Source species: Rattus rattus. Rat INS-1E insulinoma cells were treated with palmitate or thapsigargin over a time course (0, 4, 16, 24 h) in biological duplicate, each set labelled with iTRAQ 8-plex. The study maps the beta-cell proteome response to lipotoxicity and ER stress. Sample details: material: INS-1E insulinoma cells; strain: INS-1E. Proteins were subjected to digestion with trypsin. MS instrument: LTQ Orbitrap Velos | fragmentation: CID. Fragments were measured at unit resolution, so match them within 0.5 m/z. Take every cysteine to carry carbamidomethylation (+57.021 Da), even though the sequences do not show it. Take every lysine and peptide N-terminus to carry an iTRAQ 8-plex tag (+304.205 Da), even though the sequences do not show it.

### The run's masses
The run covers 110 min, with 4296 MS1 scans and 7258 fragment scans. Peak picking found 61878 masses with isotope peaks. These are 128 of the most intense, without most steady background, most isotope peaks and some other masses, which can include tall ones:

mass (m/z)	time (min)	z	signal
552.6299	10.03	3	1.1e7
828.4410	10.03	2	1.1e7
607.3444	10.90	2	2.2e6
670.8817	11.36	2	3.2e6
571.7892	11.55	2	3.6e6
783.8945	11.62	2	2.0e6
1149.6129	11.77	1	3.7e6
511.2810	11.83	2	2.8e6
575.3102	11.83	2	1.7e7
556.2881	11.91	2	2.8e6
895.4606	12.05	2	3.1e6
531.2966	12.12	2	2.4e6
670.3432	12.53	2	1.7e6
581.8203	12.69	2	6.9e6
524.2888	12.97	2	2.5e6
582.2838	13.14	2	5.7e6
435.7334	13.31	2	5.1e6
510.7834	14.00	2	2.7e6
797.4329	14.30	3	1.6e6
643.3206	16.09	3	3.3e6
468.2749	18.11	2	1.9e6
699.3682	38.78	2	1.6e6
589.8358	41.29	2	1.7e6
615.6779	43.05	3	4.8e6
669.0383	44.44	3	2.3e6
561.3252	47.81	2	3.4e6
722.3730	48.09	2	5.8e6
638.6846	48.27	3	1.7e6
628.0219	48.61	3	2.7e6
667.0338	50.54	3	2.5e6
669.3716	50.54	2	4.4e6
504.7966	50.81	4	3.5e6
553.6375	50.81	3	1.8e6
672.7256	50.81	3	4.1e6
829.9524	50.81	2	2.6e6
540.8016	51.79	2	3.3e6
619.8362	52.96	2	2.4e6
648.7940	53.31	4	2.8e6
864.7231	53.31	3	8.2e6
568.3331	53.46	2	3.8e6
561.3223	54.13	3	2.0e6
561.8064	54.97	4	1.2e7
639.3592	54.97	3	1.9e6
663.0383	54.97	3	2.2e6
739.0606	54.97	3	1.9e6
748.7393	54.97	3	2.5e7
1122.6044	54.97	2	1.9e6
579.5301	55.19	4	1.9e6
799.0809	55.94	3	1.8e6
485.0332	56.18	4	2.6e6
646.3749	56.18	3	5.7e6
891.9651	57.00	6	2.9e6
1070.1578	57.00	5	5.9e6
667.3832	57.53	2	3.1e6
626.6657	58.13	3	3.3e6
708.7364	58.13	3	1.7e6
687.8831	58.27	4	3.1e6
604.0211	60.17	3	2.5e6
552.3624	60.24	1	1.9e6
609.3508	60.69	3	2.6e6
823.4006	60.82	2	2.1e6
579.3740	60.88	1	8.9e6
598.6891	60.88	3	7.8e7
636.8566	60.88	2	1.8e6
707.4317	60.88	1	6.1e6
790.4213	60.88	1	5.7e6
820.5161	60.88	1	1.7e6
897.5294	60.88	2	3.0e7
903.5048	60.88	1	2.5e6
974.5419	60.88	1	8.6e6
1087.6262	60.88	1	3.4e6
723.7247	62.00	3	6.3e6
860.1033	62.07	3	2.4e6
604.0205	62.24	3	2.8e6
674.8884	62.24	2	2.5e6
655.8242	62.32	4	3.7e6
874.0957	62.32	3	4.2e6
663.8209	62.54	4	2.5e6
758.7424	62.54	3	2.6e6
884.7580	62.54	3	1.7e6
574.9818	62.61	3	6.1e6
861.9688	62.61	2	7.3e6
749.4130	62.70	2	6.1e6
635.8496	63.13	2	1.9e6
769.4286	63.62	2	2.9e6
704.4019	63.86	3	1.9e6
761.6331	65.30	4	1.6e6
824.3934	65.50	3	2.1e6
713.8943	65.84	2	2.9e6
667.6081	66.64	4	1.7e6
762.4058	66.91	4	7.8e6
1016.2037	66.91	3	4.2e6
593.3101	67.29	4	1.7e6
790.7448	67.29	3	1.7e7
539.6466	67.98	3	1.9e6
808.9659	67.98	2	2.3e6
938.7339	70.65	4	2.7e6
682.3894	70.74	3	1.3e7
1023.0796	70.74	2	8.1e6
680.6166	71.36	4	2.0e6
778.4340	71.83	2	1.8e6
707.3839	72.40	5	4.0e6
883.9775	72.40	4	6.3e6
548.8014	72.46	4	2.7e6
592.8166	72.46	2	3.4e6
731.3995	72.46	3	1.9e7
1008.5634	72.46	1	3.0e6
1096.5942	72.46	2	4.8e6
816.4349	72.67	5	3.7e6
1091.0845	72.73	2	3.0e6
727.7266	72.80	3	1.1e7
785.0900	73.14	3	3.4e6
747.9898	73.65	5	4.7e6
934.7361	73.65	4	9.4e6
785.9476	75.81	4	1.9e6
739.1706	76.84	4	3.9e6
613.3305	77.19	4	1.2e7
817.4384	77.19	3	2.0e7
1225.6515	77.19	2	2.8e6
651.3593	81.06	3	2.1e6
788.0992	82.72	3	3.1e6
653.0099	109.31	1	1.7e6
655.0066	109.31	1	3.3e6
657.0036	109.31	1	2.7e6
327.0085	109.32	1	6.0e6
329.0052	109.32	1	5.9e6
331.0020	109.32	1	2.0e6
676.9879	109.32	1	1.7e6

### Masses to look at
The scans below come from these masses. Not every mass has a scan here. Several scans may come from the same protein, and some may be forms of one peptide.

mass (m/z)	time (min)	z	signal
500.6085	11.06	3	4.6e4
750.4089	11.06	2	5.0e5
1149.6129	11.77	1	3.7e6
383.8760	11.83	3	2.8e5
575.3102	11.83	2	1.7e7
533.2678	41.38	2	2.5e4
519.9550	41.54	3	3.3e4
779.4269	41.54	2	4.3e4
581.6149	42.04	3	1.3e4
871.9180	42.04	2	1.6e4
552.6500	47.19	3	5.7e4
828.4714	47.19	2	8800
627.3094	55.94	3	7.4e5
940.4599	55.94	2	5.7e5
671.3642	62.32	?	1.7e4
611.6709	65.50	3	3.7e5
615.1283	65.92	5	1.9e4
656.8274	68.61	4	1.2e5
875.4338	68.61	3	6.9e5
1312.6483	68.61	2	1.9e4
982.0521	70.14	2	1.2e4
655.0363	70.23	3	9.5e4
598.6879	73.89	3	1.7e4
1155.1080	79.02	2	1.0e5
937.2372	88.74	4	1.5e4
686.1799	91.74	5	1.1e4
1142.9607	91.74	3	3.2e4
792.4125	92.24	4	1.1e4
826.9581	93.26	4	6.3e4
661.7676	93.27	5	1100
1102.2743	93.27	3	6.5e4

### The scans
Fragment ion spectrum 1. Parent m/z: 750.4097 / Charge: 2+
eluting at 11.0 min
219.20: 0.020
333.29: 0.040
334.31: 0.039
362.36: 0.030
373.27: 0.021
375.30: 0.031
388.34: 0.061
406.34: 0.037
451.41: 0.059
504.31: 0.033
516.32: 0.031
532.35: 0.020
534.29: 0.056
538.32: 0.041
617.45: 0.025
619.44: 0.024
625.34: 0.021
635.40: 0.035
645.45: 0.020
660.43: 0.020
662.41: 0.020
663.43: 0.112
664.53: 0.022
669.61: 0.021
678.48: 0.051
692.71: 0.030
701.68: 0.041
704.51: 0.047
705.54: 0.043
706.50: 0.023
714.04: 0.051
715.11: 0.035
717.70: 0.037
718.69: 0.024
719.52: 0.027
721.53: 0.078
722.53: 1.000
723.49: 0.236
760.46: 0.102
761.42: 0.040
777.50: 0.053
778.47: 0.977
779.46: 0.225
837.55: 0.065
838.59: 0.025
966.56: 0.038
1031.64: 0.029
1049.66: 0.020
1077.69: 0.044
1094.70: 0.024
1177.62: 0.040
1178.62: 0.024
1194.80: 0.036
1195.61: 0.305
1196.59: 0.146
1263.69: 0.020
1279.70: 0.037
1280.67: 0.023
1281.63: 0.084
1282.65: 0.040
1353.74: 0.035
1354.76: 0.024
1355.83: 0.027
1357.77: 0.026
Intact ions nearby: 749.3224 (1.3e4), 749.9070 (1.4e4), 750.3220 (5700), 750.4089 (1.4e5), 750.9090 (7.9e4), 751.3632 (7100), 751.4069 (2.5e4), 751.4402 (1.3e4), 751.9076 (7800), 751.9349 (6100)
Matched peaks: 722.53 = y4, 778.47 = b4, 723.49 = y4 isotope, 779.46 = b4 isotope, 663.43 = b3, 760.46 = b4-H2O, 837.55 = y5, 451.41 = y1, 534.29 = b2, 704.51 = y4-H2O, 1077.69 = y7-NH3, 538.32 = y2, 966.56 = y6, 406.34 = b1, 635.40 = a3, 516.32 = b2-H2O, 1031.64 = b7-H2O, 838.59 = y5 isotope, 1094.70 = y7, 664.53 = b3 isotope, 625.34 = y3, 645.45 = b3-H2O, 1049.66 = b7
Leading candidate: TQEDPSSK
Estimated confidence: high, 99%

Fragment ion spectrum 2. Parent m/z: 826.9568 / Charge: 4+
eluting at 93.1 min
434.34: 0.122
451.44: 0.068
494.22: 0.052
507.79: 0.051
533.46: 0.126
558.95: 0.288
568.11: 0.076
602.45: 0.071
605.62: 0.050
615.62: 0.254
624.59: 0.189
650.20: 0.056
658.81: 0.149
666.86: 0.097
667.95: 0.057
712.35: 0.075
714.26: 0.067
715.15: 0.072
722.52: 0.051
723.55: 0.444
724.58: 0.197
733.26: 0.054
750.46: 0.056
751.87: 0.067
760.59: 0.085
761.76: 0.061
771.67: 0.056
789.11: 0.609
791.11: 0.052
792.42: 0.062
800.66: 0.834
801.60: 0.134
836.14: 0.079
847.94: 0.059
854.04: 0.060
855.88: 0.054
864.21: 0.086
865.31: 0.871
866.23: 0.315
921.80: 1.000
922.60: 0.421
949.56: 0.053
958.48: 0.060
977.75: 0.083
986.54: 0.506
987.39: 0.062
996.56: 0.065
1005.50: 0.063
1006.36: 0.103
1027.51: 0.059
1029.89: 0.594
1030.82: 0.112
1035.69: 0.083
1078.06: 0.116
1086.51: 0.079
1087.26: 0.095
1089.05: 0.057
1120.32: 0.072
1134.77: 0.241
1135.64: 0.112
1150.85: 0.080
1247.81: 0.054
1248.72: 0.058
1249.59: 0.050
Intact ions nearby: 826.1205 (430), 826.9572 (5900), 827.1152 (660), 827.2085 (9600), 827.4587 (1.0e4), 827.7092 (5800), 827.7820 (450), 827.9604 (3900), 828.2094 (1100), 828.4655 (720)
Matched peaks: 921.80 = y15(2+), 865.31 = y14(2+), 800.66 = y13(2+), 789.11 = b12(2+), 1029.89 = y8 or y17(2+), 986.54 = y16(2+), 1134.77 = b8, 624.59 = b9(2+), 533.46 = b2, 434.34 = b1, 1135.64 = b8 isotope, 760.59 = b4, 1150.85 = y19(2+), 1086.51 = y18(2+), 1247.81 = b9
Leading candidate: EVLNSGTELSEIEPNVFLRPFLEVIR
Estimated confidence: high, 99%

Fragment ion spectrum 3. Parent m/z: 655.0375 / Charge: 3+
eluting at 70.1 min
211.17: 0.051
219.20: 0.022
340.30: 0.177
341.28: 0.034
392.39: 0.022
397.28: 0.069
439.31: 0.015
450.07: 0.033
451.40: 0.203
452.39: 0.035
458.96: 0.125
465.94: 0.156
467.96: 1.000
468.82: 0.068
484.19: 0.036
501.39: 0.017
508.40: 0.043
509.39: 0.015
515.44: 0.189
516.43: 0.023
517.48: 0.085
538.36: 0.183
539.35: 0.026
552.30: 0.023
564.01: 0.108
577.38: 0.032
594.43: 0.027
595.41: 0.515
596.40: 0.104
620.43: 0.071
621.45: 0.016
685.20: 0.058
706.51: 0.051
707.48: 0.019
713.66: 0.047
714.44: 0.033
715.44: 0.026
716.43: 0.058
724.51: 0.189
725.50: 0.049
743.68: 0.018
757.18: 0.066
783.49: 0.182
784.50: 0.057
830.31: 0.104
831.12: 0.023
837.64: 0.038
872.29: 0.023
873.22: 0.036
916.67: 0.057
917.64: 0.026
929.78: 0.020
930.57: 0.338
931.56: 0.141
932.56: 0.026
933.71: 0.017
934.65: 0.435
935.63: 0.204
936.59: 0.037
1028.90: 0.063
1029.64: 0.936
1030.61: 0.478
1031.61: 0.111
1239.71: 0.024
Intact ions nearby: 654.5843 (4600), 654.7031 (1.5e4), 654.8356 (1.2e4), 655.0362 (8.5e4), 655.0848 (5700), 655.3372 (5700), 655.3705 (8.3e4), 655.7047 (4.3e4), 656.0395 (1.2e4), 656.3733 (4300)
Matched peaks: 467.96 = y6(2+), 1029.64 = b6, 595.41 = y3, 1030.61 = b6 isotope, 934.65 = y6, 930.57 = b5, 935.63 = y6 isotope, 451.40 = y1, 515.44 = b6(2+), 724.51 = y4, 538.36 = y2, 783.49 = b4, 465.94 = b5(2+), 931.56 = b5 isotope, 458.96 = y6-H2O(2+), 564.01 = b7(2+), 596.40 = y3 isotope, 517.48 = y7(2+), 620.43 = b3, 757.18 = b11(2+), 784.50 = b4 isotope, 706.51 = y4-H2O, 725.50 = y4 isotope, 713.66 = b10(2+), 508.40 = y7-H2O(2+), 837.64 = y5, 452.39 = y1 isotope, 577.38 = y3-H2O, 539.35 = y2 isotope, 1239.71 = b8, 392.39 = b1, 621.45 = b3 isotope
Leading candidate: SDLYFVPLEGSK
Estimated confidence: high, 99%

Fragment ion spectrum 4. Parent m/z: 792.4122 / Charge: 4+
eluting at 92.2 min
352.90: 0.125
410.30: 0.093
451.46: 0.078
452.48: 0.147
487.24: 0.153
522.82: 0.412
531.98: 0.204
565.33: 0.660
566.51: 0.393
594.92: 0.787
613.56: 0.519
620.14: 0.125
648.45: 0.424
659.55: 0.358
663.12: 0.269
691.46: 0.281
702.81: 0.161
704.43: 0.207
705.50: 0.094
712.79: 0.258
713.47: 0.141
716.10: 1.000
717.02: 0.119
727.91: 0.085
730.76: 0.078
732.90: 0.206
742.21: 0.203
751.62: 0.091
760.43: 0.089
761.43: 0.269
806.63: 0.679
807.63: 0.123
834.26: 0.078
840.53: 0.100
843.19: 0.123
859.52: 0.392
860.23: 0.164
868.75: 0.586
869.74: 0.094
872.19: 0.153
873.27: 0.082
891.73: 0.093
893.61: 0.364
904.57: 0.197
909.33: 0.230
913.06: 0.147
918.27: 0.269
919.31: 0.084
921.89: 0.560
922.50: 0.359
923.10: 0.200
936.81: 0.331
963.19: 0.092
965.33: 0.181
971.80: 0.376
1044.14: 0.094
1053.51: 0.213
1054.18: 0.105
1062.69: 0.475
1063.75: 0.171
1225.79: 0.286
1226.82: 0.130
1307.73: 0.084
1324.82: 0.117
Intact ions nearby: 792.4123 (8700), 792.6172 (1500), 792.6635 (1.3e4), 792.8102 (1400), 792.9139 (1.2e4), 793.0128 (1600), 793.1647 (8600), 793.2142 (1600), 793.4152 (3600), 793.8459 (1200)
Matched peaks: -
Leading candidate: unknown

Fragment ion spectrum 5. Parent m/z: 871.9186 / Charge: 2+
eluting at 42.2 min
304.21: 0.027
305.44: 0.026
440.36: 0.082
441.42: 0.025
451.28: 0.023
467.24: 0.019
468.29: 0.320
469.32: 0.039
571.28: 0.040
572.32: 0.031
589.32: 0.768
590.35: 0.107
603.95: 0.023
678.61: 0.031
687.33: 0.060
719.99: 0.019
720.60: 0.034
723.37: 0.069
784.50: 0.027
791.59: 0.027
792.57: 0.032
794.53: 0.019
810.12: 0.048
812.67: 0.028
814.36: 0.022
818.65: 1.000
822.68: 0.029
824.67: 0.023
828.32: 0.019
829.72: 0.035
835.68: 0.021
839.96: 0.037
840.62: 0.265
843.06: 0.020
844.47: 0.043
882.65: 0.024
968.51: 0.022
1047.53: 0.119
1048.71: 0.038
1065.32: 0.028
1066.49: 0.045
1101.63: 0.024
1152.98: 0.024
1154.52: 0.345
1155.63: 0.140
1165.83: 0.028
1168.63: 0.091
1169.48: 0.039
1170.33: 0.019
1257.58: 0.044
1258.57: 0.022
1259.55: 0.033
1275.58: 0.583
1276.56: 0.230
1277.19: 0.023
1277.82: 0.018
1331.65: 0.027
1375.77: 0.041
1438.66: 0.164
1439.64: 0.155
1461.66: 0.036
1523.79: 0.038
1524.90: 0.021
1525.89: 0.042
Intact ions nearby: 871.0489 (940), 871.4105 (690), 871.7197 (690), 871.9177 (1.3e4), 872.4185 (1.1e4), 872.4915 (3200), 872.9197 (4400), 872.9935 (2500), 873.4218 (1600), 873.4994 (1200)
Matched peaks: 589.32 = y5, 1275.58 = y11, 1154.52 = b7, 468.29 = b1, 1276.56 = y11 isotope, 1155.63 = b7 isotope, 1047.53 = y9-H2O, 590.35 = y5 isotope, 440.36 = a1, 687.33 = y6-NH3, 1257.58 = y11-H2O, 571.28 = y5-H2O, 469.32 = b1 isotope, 1048.71 = y9-H2O isotope, 792.57 = b4, 304.21 = y2
Leading candidate: YPLNCSDPTSER
Estimated confidence: high, 99%

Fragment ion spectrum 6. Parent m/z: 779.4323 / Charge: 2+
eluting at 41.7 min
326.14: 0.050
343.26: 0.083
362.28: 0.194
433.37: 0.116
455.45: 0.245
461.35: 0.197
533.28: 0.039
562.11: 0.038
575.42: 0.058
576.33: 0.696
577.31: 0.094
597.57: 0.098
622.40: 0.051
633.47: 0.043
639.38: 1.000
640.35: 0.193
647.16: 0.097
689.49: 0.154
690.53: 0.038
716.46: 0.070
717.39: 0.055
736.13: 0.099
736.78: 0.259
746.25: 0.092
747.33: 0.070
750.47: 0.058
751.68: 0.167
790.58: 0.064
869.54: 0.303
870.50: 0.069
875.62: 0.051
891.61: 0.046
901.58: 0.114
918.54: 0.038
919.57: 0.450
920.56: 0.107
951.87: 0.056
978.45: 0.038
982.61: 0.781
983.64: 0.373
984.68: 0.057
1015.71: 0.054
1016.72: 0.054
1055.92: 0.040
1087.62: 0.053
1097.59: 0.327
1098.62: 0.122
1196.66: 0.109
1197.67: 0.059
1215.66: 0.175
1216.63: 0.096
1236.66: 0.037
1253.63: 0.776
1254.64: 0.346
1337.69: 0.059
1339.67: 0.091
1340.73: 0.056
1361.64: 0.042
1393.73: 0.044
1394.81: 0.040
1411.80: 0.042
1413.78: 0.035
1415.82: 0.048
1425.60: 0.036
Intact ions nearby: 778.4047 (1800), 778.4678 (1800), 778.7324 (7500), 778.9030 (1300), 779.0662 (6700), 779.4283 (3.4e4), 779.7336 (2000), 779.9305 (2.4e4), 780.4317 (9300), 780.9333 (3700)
Matched peaks: 639.38 = y6, 982.61 = y9, 576.33 = b3, 919.57 = b6, 983.64 = y9 isotope, 1097.59 = y10, 869.54 = y8, 461.35 = b2, 362.28 = b1, 640.35 = y6 isotope, 1215.66 = b9, 689.49 = b4, 1098.62 = y10 isotope, 433.37 = a2, 901.58 = b6-H2O, 1196.66 = y11, 920.56 = b6 isotope, 1216.63 = b9 isotope, 577.31 = b3 isotope, 343.26 = y3, 870.50 = y8 isotope, 790.58 = b5, 750.47 = y7-H2O, 1016.72 = b7, 1087.62 = b8, 622.40 = y6-NH3, 326.14 = y3-NH3, 891.61 = a6, 690.53 = b4 isotope
Leading candidate: GVDLTEPAQPAR
Estimated confidence: high, 99%

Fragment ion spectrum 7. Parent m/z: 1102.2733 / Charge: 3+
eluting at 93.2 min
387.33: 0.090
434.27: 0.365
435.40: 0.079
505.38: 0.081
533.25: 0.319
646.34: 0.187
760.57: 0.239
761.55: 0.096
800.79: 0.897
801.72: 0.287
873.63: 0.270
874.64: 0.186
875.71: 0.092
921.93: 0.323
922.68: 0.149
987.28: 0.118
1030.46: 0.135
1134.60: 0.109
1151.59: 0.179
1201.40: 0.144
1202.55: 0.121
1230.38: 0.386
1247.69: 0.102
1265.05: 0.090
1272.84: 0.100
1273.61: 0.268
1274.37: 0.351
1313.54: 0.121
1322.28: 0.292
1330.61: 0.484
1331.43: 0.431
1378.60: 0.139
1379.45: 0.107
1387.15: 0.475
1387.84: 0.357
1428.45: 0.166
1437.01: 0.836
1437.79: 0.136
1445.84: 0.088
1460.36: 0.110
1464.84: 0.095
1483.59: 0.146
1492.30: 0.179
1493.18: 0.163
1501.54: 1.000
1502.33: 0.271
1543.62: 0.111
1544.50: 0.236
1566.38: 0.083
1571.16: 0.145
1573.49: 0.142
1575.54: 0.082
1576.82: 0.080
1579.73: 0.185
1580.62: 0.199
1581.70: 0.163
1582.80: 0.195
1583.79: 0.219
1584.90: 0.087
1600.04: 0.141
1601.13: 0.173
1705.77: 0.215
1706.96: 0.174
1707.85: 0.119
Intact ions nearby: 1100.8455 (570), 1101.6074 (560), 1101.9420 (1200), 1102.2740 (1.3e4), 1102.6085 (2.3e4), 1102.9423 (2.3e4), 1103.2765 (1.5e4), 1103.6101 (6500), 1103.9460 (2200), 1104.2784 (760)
The same neutral mass as scan 2, in a different charge state and at about the same time. Recurring here: scan 2's b1, b2, b4, b8, b9, y13(2+) and y15(2+).
Matched peaks: 800.79 = y13(2+), 1330.61 = y23(2+), 1387.15 = y24(2+), 434.27 = b1, 921.93 = y15(2+), 533.25 = b2, 873.63 = y7, 1273.61 = y22(2+), 760.57 = b4, 1705.77 = b13, 646.34 = b3, 874.64 = y7 isotope, 1706.96 = b13 isotope, 1601.13 = y13 isotope, 1201.40 = y20(2+), 1600.04 = y13, 1134.60 = b8, 1247.69 = b9, 761.55 = b4 isotope, 387.33 = y3, 1445.84 = b11-H2O, 505.38 = a2, 1576.82 = b12, 435.40 = b1 isotope
Leading candidate: EVLNSGTELSEIEPNVFLRPFLEVIR
Estimated confidence: high, 99%

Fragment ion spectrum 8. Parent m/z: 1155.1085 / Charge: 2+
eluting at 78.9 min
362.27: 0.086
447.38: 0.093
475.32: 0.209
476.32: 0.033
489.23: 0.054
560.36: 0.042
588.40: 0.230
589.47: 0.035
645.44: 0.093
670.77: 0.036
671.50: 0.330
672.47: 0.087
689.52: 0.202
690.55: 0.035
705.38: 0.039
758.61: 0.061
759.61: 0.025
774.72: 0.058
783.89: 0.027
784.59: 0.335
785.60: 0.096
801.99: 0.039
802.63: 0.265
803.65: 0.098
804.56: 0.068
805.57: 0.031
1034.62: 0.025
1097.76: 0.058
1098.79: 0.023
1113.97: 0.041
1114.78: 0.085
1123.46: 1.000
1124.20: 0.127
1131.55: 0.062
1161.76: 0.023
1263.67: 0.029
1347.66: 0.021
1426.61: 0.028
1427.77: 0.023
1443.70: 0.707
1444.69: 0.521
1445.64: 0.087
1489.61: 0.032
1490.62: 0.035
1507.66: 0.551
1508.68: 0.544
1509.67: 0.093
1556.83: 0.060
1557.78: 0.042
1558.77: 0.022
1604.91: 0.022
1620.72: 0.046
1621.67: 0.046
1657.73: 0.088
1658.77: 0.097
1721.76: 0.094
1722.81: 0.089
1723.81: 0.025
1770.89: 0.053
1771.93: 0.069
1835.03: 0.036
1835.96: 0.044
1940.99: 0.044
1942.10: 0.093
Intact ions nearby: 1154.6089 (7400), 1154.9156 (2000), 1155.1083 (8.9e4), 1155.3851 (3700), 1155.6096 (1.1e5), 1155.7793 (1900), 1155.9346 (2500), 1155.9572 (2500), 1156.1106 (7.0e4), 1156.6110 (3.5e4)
Matched peaks: 1507.66 = y12, 1508.68 = y12 isotope, 784.59 = b5-H2O, 671.50 = b4-H2O, 802.63 = b5, 588.40 = b3, 475.32 = b2, 689.52 = b4, 803.65 = b5 isotope, 785.60 = b5-H2O isotope, 1721.76 = y14, 447.38 = a2, 1722.81 = y14 isotope, 672.47 = b4-H2O isotope, 362.27 = b1, 1131.55 = y9-NH3, 489.23 = y3-NH3, 1620.72 = y13, 1621.67 = y13 isotope, 1835.96 = y15 isotope, 560.36 = a3, 801.99 = y13-H2O(2+), 705.38 = y5, 1835.03 = y15, 1490.62 = y12-NH3, 589.47 = b3 isotope, 690.55 = b4 isotope, 476.32 = b2 isotope, 1489.61 = y12-H2O, 1263.67 = y10, 1034.62 = y8, 1161.76 = b8, 1604.91 = b12
Leading candidate: GLLTIPM(+15.99)DNTEVAQW(+31.99)LR
Estimated confidence: medium, 65%
Competing matches: GLLTIP(+15.99)MDNTEVAQW(+31.99)LR, very low, 10%

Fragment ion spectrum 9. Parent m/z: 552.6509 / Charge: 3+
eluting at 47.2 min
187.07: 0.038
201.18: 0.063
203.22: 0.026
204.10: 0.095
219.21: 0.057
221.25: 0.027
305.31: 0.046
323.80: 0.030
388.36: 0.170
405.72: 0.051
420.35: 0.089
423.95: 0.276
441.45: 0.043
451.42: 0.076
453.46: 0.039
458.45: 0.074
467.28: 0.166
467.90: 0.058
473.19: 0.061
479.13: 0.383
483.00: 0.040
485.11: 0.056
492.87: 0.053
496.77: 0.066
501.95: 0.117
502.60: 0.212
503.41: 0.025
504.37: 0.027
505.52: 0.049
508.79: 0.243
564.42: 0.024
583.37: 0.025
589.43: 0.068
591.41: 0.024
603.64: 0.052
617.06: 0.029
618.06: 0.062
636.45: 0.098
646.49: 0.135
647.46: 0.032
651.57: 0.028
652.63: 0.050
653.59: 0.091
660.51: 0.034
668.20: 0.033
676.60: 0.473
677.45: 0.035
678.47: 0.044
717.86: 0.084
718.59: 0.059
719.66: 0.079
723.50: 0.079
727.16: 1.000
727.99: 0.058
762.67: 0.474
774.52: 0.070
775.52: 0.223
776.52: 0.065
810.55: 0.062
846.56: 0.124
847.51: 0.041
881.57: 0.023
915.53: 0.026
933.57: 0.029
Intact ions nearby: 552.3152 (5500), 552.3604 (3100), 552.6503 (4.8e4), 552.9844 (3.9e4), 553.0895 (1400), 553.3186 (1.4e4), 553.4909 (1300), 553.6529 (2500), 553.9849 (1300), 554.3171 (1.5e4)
Matched peaks: 727.16 = b8(2+), 762.67 = b9(2+), 423.95 = b5(2+), 775.52 = b4, 388.36 = b4(2+), 467.28 = b6(2+), 646.49 = b3, 846.56 = b5, 501.95 = b7-H2O(2+), 636.45 = y3, 204.10 = y2, 420.35 = b1, 723.50 = y4, 776.52 = b4 isotope, 810.55 = y5, 441.45 = y6(2+), 847.51 = b5 isotope, 647.46 = b3 isotope, 933.57 = b6, 915.53 = b6-H2O, 881.57 = y6
Leading candidate: DLLEASSKAN
Estimated confidence: high, 99%

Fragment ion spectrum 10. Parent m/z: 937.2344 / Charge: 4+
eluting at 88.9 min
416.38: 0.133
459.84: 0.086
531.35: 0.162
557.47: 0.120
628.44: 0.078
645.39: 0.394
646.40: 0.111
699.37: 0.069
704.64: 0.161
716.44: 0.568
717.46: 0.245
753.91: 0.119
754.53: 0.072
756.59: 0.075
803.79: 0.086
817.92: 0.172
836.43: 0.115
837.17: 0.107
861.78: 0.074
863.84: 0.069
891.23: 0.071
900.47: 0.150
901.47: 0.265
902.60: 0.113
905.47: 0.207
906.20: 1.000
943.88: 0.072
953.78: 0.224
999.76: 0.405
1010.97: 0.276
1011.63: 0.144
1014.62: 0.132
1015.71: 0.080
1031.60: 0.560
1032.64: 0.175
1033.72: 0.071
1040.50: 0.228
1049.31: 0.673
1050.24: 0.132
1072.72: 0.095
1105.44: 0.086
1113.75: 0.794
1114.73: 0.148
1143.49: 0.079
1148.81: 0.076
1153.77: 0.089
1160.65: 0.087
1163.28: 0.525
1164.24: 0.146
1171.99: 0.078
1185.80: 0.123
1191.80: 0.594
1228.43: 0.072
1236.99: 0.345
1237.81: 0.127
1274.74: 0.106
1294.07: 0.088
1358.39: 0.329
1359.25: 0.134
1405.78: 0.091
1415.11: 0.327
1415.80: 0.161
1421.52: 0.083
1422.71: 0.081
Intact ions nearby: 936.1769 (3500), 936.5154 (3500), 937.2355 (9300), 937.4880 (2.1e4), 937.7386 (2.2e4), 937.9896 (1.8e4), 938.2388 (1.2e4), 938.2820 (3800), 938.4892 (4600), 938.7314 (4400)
Matched peaks: 1113.75 = b14(2+), 1049.31 = b13(2+), 716.44 = y6, 1031.60 = y8, 1163.28 = b15(2+), 999.76 = b12(2+), 645.39 = y5, 1236.99 = b16(2+), 1358.39 = b18(2+), 1415.11 = b19(2+), 901.47 = y7-NH3, 717.46 = y6 isotope, 1032.64 = y8 isotope, 531.35 = y4, 900.47 = y7-H2O, 416.38 = y3, 1014.62 = y8-NH3, 902.60 = y7-NH3 isotope, 646.40 = y5 isotope, 1274.74 = y10, 1405.78 = b19-H2O(2+), 1294.07 = b17(2+), 1160.65 = y9, 459.84 = y7(2+), 1421.52 = y11, 1422.71 = y11 isotope, 1015.71 = y8-NH3 isotope, 1143.49 = y9-NH3, 628.44 = y5-NH3, 861.78 = b10(2+), 699.37 = y6-NH3
Leading candidate: VNTLNKEVQSEFVEVM(+15.99)NEIW(+15.99)ANDQIR
Estimated confidence: medium, 75%

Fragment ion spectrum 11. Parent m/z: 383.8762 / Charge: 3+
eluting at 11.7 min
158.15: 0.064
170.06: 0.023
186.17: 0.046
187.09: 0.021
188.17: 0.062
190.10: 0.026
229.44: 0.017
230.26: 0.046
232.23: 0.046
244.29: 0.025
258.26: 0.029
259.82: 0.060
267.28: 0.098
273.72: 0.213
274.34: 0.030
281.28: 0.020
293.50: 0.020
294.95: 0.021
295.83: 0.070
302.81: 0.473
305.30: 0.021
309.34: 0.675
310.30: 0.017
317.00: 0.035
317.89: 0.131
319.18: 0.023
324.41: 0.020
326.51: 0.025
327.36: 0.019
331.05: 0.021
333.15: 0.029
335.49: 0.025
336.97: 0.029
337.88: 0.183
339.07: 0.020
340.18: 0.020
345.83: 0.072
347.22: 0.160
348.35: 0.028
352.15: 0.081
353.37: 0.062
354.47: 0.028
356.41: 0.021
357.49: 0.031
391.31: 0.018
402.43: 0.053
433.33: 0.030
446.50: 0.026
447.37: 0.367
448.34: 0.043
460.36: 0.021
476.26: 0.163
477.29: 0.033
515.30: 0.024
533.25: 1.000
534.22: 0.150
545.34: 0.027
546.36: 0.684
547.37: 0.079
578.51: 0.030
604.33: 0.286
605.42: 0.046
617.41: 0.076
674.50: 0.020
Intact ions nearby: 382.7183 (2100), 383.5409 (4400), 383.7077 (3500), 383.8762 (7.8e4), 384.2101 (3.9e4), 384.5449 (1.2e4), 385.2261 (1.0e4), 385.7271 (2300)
Matched peaks: 533.25 = y5, 546.36 = b3, 309.34 = b4(2+), 302.81 = y6(2+), 447.37 = b2, 604.33 = y6, 273.72 = b3(2+), 337.88 = b5(2+), 476.26 = y4, 347.22 = y3, 534.22 = y5 isotope, 267.28 = y5(2+), 352.15 = y7(2+), 547.37 = b3 isotope, 617.41 = b4, 158.15 = y1-NH3, 232.23 = y2, 605.42 = y6 isotope, 448.34 = b2 isotope, 477.29 = y4 isotope, 674.50 = b5
Leading candidate: AAVAGEDGR
Estimated confidence: high, 99%

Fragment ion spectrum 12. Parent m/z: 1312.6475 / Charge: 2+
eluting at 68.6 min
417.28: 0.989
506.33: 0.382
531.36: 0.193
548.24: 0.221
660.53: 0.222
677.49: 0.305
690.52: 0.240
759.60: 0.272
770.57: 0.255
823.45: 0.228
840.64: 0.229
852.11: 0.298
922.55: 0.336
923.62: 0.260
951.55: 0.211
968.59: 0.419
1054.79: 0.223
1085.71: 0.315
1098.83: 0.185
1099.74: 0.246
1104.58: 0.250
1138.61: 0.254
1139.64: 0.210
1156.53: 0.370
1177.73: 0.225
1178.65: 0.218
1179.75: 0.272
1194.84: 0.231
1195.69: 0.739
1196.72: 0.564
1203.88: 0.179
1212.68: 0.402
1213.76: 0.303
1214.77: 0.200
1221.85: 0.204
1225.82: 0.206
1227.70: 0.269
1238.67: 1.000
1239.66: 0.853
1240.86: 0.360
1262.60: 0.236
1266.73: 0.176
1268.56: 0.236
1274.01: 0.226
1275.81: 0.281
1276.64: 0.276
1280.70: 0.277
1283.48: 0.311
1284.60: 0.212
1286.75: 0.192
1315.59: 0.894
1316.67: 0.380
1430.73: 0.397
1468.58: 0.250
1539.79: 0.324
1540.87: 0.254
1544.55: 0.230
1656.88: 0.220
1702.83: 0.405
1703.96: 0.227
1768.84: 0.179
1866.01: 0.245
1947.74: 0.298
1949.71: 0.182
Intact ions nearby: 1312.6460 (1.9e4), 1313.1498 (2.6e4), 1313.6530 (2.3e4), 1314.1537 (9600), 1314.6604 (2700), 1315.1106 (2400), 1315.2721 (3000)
Matched peaks: 417.28 = y3, 1195.69 = b7, 1196.72 = b7 isotope, 968.59 = b5, 1702.83 = b12, 1156.53 = y9, 922.55 = y7, 1539.79 = b11, 1085.71 = y8, 677.49 = b3, 852.11 = b12(2+), 759.60 = y6, 1227.70 = y10, 770.57 = b11(2+), 1138.61 = y9-H2O, 1540.87 = b11 isotope, 1104.58 = b16(2+), 1866.01 = b13, 840.64 = b4, 823.45 = b4-NH3, 1703.96 = b12 isotope, 1177.73 = b7-H2O, 660.53 = b3-NH3, 548.24 = b2, 1656.88 = y14, 951.55 = b5-NH3, 1139.64 = y9-H2O isotope, 1225.82 = b18(2+), 531.36 = b2-NH3
Leading candidate: SREYQLNDSAAYYLNDLER
Estimated confidence: high, 99%

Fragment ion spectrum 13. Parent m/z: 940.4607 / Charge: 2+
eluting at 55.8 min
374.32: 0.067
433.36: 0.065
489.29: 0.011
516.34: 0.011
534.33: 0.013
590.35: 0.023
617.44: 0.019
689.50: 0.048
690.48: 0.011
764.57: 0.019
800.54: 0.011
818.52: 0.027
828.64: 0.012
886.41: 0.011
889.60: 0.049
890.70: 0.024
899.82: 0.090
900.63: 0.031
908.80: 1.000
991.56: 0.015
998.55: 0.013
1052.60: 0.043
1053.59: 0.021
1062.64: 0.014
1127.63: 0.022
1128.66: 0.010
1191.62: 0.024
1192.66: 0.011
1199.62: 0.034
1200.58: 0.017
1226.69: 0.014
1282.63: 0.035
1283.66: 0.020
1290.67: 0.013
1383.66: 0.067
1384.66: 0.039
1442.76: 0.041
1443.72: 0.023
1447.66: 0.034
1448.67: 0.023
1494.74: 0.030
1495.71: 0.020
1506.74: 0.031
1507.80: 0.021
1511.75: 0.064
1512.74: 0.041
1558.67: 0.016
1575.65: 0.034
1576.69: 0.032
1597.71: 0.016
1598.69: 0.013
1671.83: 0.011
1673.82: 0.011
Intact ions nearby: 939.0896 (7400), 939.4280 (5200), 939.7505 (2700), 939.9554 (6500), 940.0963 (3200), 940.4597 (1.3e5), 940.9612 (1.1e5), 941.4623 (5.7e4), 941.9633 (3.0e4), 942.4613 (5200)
Matched peaks: 374.32 = y3, 433.36 = b1, 889.60 = y8, 689.50 = y6, 1052.60 = y9, 1447.66 = y12, 1199.62 = y10, 1506.74 = b10, 818.52 = y7, 1191.62 = b7, 890.70 = y8 isotope, 1448.67 = y12 isotope, 590.35 = y5, 1507.80 = b10 isotope, 1053.59 = y9 isotope, 1200.58 = y10 isotope, 991.56 = b5, 1062.64 = b6, 1290.67 = b8, 1192.66 = b7 isotope, 690.48 = y6 isotope, 489.29 = y4
Leading candidate: QTM(+15.99)FYAEVTDAQR
Estimated confidence: high, 99%

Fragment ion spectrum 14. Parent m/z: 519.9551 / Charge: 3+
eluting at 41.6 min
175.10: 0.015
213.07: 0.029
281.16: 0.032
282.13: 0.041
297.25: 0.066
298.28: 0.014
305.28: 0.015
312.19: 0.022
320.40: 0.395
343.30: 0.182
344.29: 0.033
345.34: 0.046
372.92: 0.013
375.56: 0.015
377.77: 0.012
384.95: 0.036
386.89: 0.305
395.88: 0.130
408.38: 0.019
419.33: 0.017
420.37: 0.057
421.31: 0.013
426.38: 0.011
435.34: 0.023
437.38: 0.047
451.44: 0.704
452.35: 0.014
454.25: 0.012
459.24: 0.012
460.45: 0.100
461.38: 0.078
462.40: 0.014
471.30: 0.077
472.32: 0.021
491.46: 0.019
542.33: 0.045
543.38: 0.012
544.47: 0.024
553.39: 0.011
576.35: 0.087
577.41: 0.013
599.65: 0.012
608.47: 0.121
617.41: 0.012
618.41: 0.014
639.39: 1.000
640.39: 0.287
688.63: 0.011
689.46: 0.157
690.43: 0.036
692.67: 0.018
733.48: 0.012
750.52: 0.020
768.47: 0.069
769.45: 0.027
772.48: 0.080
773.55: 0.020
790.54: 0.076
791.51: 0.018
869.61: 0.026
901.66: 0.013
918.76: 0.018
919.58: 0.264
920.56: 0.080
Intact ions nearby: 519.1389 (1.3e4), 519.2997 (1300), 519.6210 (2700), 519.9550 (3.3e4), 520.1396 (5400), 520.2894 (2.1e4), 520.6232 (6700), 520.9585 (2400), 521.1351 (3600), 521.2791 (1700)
The same neutral mass as scan 6, in a different charge state and at about the same time. Shared peaks include that scan's b2, b3, b4, b5, b6, y3, y6 and y8.
Matched peaks: 639.39 = y6, 451.44 = b6-H2O(2+), 320.40 = y6(2+), 640.39 = y6 isotope, 919.58 = b6, 343.30 = y3, 689.46 = b4, 395.88 = b5(2+), 608.47 = b9(2+), 460.45 = b6(2+), 576.35 = b3, 772.48 = b5-H2O, 920.56 = b6 isotope, 461.38 = b2, 471.30 = y4, 790.54 = b5, 768.47 = y7, 542.33 = y5, 690.43 = b4 isotope, 384.95 = y7(2+), 769.45 = y7 isotope, 869.61 = y8, 544.47 = b8(2+), 435.34 = y8(2+), 472.32 = y4 isotope, 773.55 = b5-H2O isotope, 791.51 = b5 isotope, 462.40 = b2 isotope, 577.41 = b3 isotope, 543.38 = y5 isotope
Leading candidate: GVDLTEPAQPAR
Estimated confidence: high, 99%

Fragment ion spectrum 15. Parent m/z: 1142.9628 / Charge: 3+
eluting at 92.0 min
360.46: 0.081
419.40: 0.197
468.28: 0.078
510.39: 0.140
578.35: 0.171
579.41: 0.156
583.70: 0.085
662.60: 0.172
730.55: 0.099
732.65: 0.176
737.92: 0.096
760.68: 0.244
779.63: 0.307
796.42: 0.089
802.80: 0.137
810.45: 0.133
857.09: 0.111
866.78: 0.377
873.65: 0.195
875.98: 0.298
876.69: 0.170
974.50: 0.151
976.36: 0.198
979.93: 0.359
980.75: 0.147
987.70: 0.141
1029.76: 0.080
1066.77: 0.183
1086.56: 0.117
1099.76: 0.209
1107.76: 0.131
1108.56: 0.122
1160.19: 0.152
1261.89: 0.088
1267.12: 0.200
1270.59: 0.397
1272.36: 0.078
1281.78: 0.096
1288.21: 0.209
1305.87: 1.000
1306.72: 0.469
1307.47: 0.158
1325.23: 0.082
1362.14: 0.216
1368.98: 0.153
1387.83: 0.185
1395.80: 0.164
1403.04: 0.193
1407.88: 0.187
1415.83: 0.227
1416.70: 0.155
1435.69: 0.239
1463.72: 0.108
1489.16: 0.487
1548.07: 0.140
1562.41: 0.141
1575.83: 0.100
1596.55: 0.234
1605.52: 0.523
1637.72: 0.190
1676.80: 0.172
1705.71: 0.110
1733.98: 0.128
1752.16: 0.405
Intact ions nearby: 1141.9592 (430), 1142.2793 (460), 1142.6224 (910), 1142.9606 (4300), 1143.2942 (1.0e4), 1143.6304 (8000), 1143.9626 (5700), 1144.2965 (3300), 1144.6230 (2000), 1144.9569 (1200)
Matched peaks: 1305.87 = y9, 1489.16 = b23(2+), 1306.72 = y9 isotope, 866.78 = y5, 979.93 = y6, 779.63 = y4, 875.98 = b12(2+), 760.68 = b4, 419.40 = b1, 873.65 = b5, 732.65 = a4, 1395.80 = b9, 980.75 = y6 isotope, 987.70 = b6, 1548.07 = y11, 1107.76 = y7, 1281.78 = b8, 1272.36 = b19-H2O(2+)
Leading candidate: NLEVLNFFNNQIEELPTQISSLQK
Estimated confidence: high, 99%

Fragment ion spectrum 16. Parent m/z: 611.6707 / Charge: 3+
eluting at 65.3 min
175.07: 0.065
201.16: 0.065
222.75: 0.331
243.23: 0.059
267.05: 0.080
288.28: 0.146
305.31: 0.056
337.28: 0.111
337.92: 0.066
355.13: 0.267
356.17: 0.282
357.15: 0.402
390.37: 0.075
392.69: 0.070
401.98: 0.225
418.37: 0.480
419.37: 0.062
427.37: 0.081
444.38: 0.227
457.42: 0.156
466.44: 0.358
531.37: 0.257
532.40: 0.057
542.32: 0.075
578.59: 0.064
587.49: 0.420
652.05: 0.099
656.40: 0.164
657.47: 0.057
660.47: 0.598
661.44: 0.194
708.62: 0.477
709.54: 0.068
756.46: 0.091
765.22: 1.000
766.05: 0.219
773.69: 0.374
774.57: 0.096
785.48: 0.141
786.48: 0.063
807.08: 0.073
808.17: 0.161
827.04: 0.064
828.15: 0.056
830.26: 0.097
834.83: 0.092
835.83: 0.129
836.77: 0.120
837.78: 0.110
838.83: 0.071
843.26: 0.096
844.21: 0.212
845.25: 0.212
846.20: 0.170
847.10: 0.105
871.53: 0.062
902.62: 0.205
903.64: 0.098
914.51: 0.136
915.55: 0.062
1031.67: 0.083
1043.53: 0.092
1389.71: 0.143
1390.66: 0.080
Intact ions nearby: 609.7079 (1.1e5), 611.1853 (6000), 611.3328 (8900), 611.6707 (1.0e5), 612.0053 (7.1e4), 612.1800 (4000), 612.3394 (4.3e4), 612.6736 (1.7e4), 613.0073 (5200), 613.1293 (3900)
Matched peaks: 660.47 = b3, 418.37 = b1, 708.62 = y11(2+), 587.49 = y9(2+), 773.69 = b10(2+) or b4, 466.44 = y7(2+), 222.75 = y3(2+), 444.38 = y3, 401.98 = y6(2+), 902.62 = b5, 661.44 = b3 isotope, 656.40 = y5-NH3, 457.42 = y7-H2O(2+), 288.28 = y2, 1389.71 = b9, 785.48 = y6-NH3, 914.51 = y7-NH3, 337.28 = y5(2+), 652.05 = y10(2+), 903.64 = b5 isotope, 830.26 = b11(2+), 1043.53 = y8-NH3, 1031.67 = b6, 427.37 = y3-NH3, 1390.66 = b9 isotope, 542.32 = y4-NH3, 390.37 = a1, 392.69 = y6-H2O(2+), 175.07 = y1, 578.59 = y9-H2O(2+), 786.48 = y6-NH3 isotope, 915.55 = y7-NH3 isotope, 419.37 = b1 isotope, 657.47 = y5-NH3 isotope
Leading candidate: ILELEEENDRLR
Estimated confidence: high, 99%

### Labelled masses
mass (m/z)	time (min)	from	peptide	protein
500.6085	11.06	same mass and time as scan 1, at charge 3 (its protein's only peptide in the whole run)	TQEDPSSK	Slc35c1 (rests on one peptide)
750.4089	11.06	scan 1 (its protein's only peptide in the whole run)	TQEDPSSK	Slc35c1 (rests on one peptide)
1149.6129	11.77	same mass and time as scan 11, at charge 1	AAVAGEDGR	Hnrnpc
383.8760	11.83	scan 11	AAVAGEDGR	Hnrnpc
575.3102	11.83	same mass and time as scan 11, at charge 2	AAVAGEDGR	Hnrnpc
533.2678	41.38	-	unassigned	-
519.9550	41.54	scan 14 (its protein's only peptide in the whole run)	GVDLTEPAQPAR	Rab5a (rests on one peptide)
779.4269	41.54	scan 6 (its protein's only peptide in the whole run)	GVDLTEPAQPAR	Rab5a (rests on one peptide)
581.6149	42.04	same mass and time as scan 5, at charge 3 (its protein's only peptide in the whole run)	YPLNCSDPTSER	Ptpn6 (rests on one peptide)
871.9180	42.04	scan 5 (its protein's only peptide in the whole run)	YPLNCSDPTSER	Ptpn6 (rests on one peptide)
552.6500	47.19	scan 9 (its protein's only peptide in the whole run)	DLLEASSKAN	Dnajc15 (rests on one peptide)
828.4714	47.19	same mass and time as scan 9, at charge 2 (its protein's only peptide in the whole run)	DLLEASSKAN	Dnajc15 (rests on one peptide)
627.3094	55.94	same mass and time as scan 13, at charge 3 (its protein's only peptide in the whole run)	QTM(+15.99)FYAEVTDAQR	Nudt14 (rests on one peptide)
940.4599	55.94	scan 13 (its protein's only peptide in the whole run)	QTM(+15.99)FYAEVTDAQR	Nudt14 (rests on one peptide)
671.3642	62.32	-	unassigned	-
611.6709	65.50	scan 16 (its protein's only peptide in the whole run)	ILELEEENDRLR	Golgb1 (rests on one peptide)
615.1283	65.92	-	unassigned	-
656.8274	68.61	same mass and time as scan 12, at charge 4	SREYQLNDSAAYYLNDLER	Gnai2
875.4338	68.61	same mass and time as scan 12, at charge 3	SREYQLNDSAAYYLNDLER	Gnai2
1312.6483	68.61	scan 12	SREYQLNDSAAYYLNDLER	Gnai2
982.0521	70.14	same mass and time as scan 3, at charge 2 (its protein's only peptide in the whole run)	SDLYFVPLEGSK	Atn1 (rests on one peptide)
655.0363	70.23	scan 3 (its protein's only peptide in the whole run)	SDLYFVPLEGSK	Atn1 (rests on one peptide)
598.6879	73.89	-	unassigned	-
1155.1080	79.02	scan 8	GLLTIPM(+15.99)DNTEVAQW(+31.99)LR (uncertain)	Gbf1, if the peptide is right
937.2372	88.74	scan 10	VNTLNKEVQSEFVEVM(+15.99)NEIW(+15.99)ANDQIR (uncertain)	Hadha, if the peptide is right
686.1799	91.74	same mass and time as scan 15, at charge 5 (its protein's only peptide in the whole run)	NLEVLNFFNNQIEELPTQISSLQK	Rsu1 (rests on one peptide)
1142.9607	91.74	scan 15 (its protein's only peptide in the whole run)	NLEVLNFFNNQIEELPTQISSLQK	Rsu1 (rests on one peptide)
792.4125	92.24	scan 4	unassigned	-
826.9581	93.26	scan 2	EVLNSGTELSEIEPNVFLRPFLEVIR	Gbf1
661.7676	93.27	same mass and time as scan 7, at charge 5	EVLNSGTELSEIEPNVFLRPFLEVIR	Gbf1
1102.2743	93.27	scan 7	EVLNSGTELSEIEPNVFLRPFLEVIR	Gbf1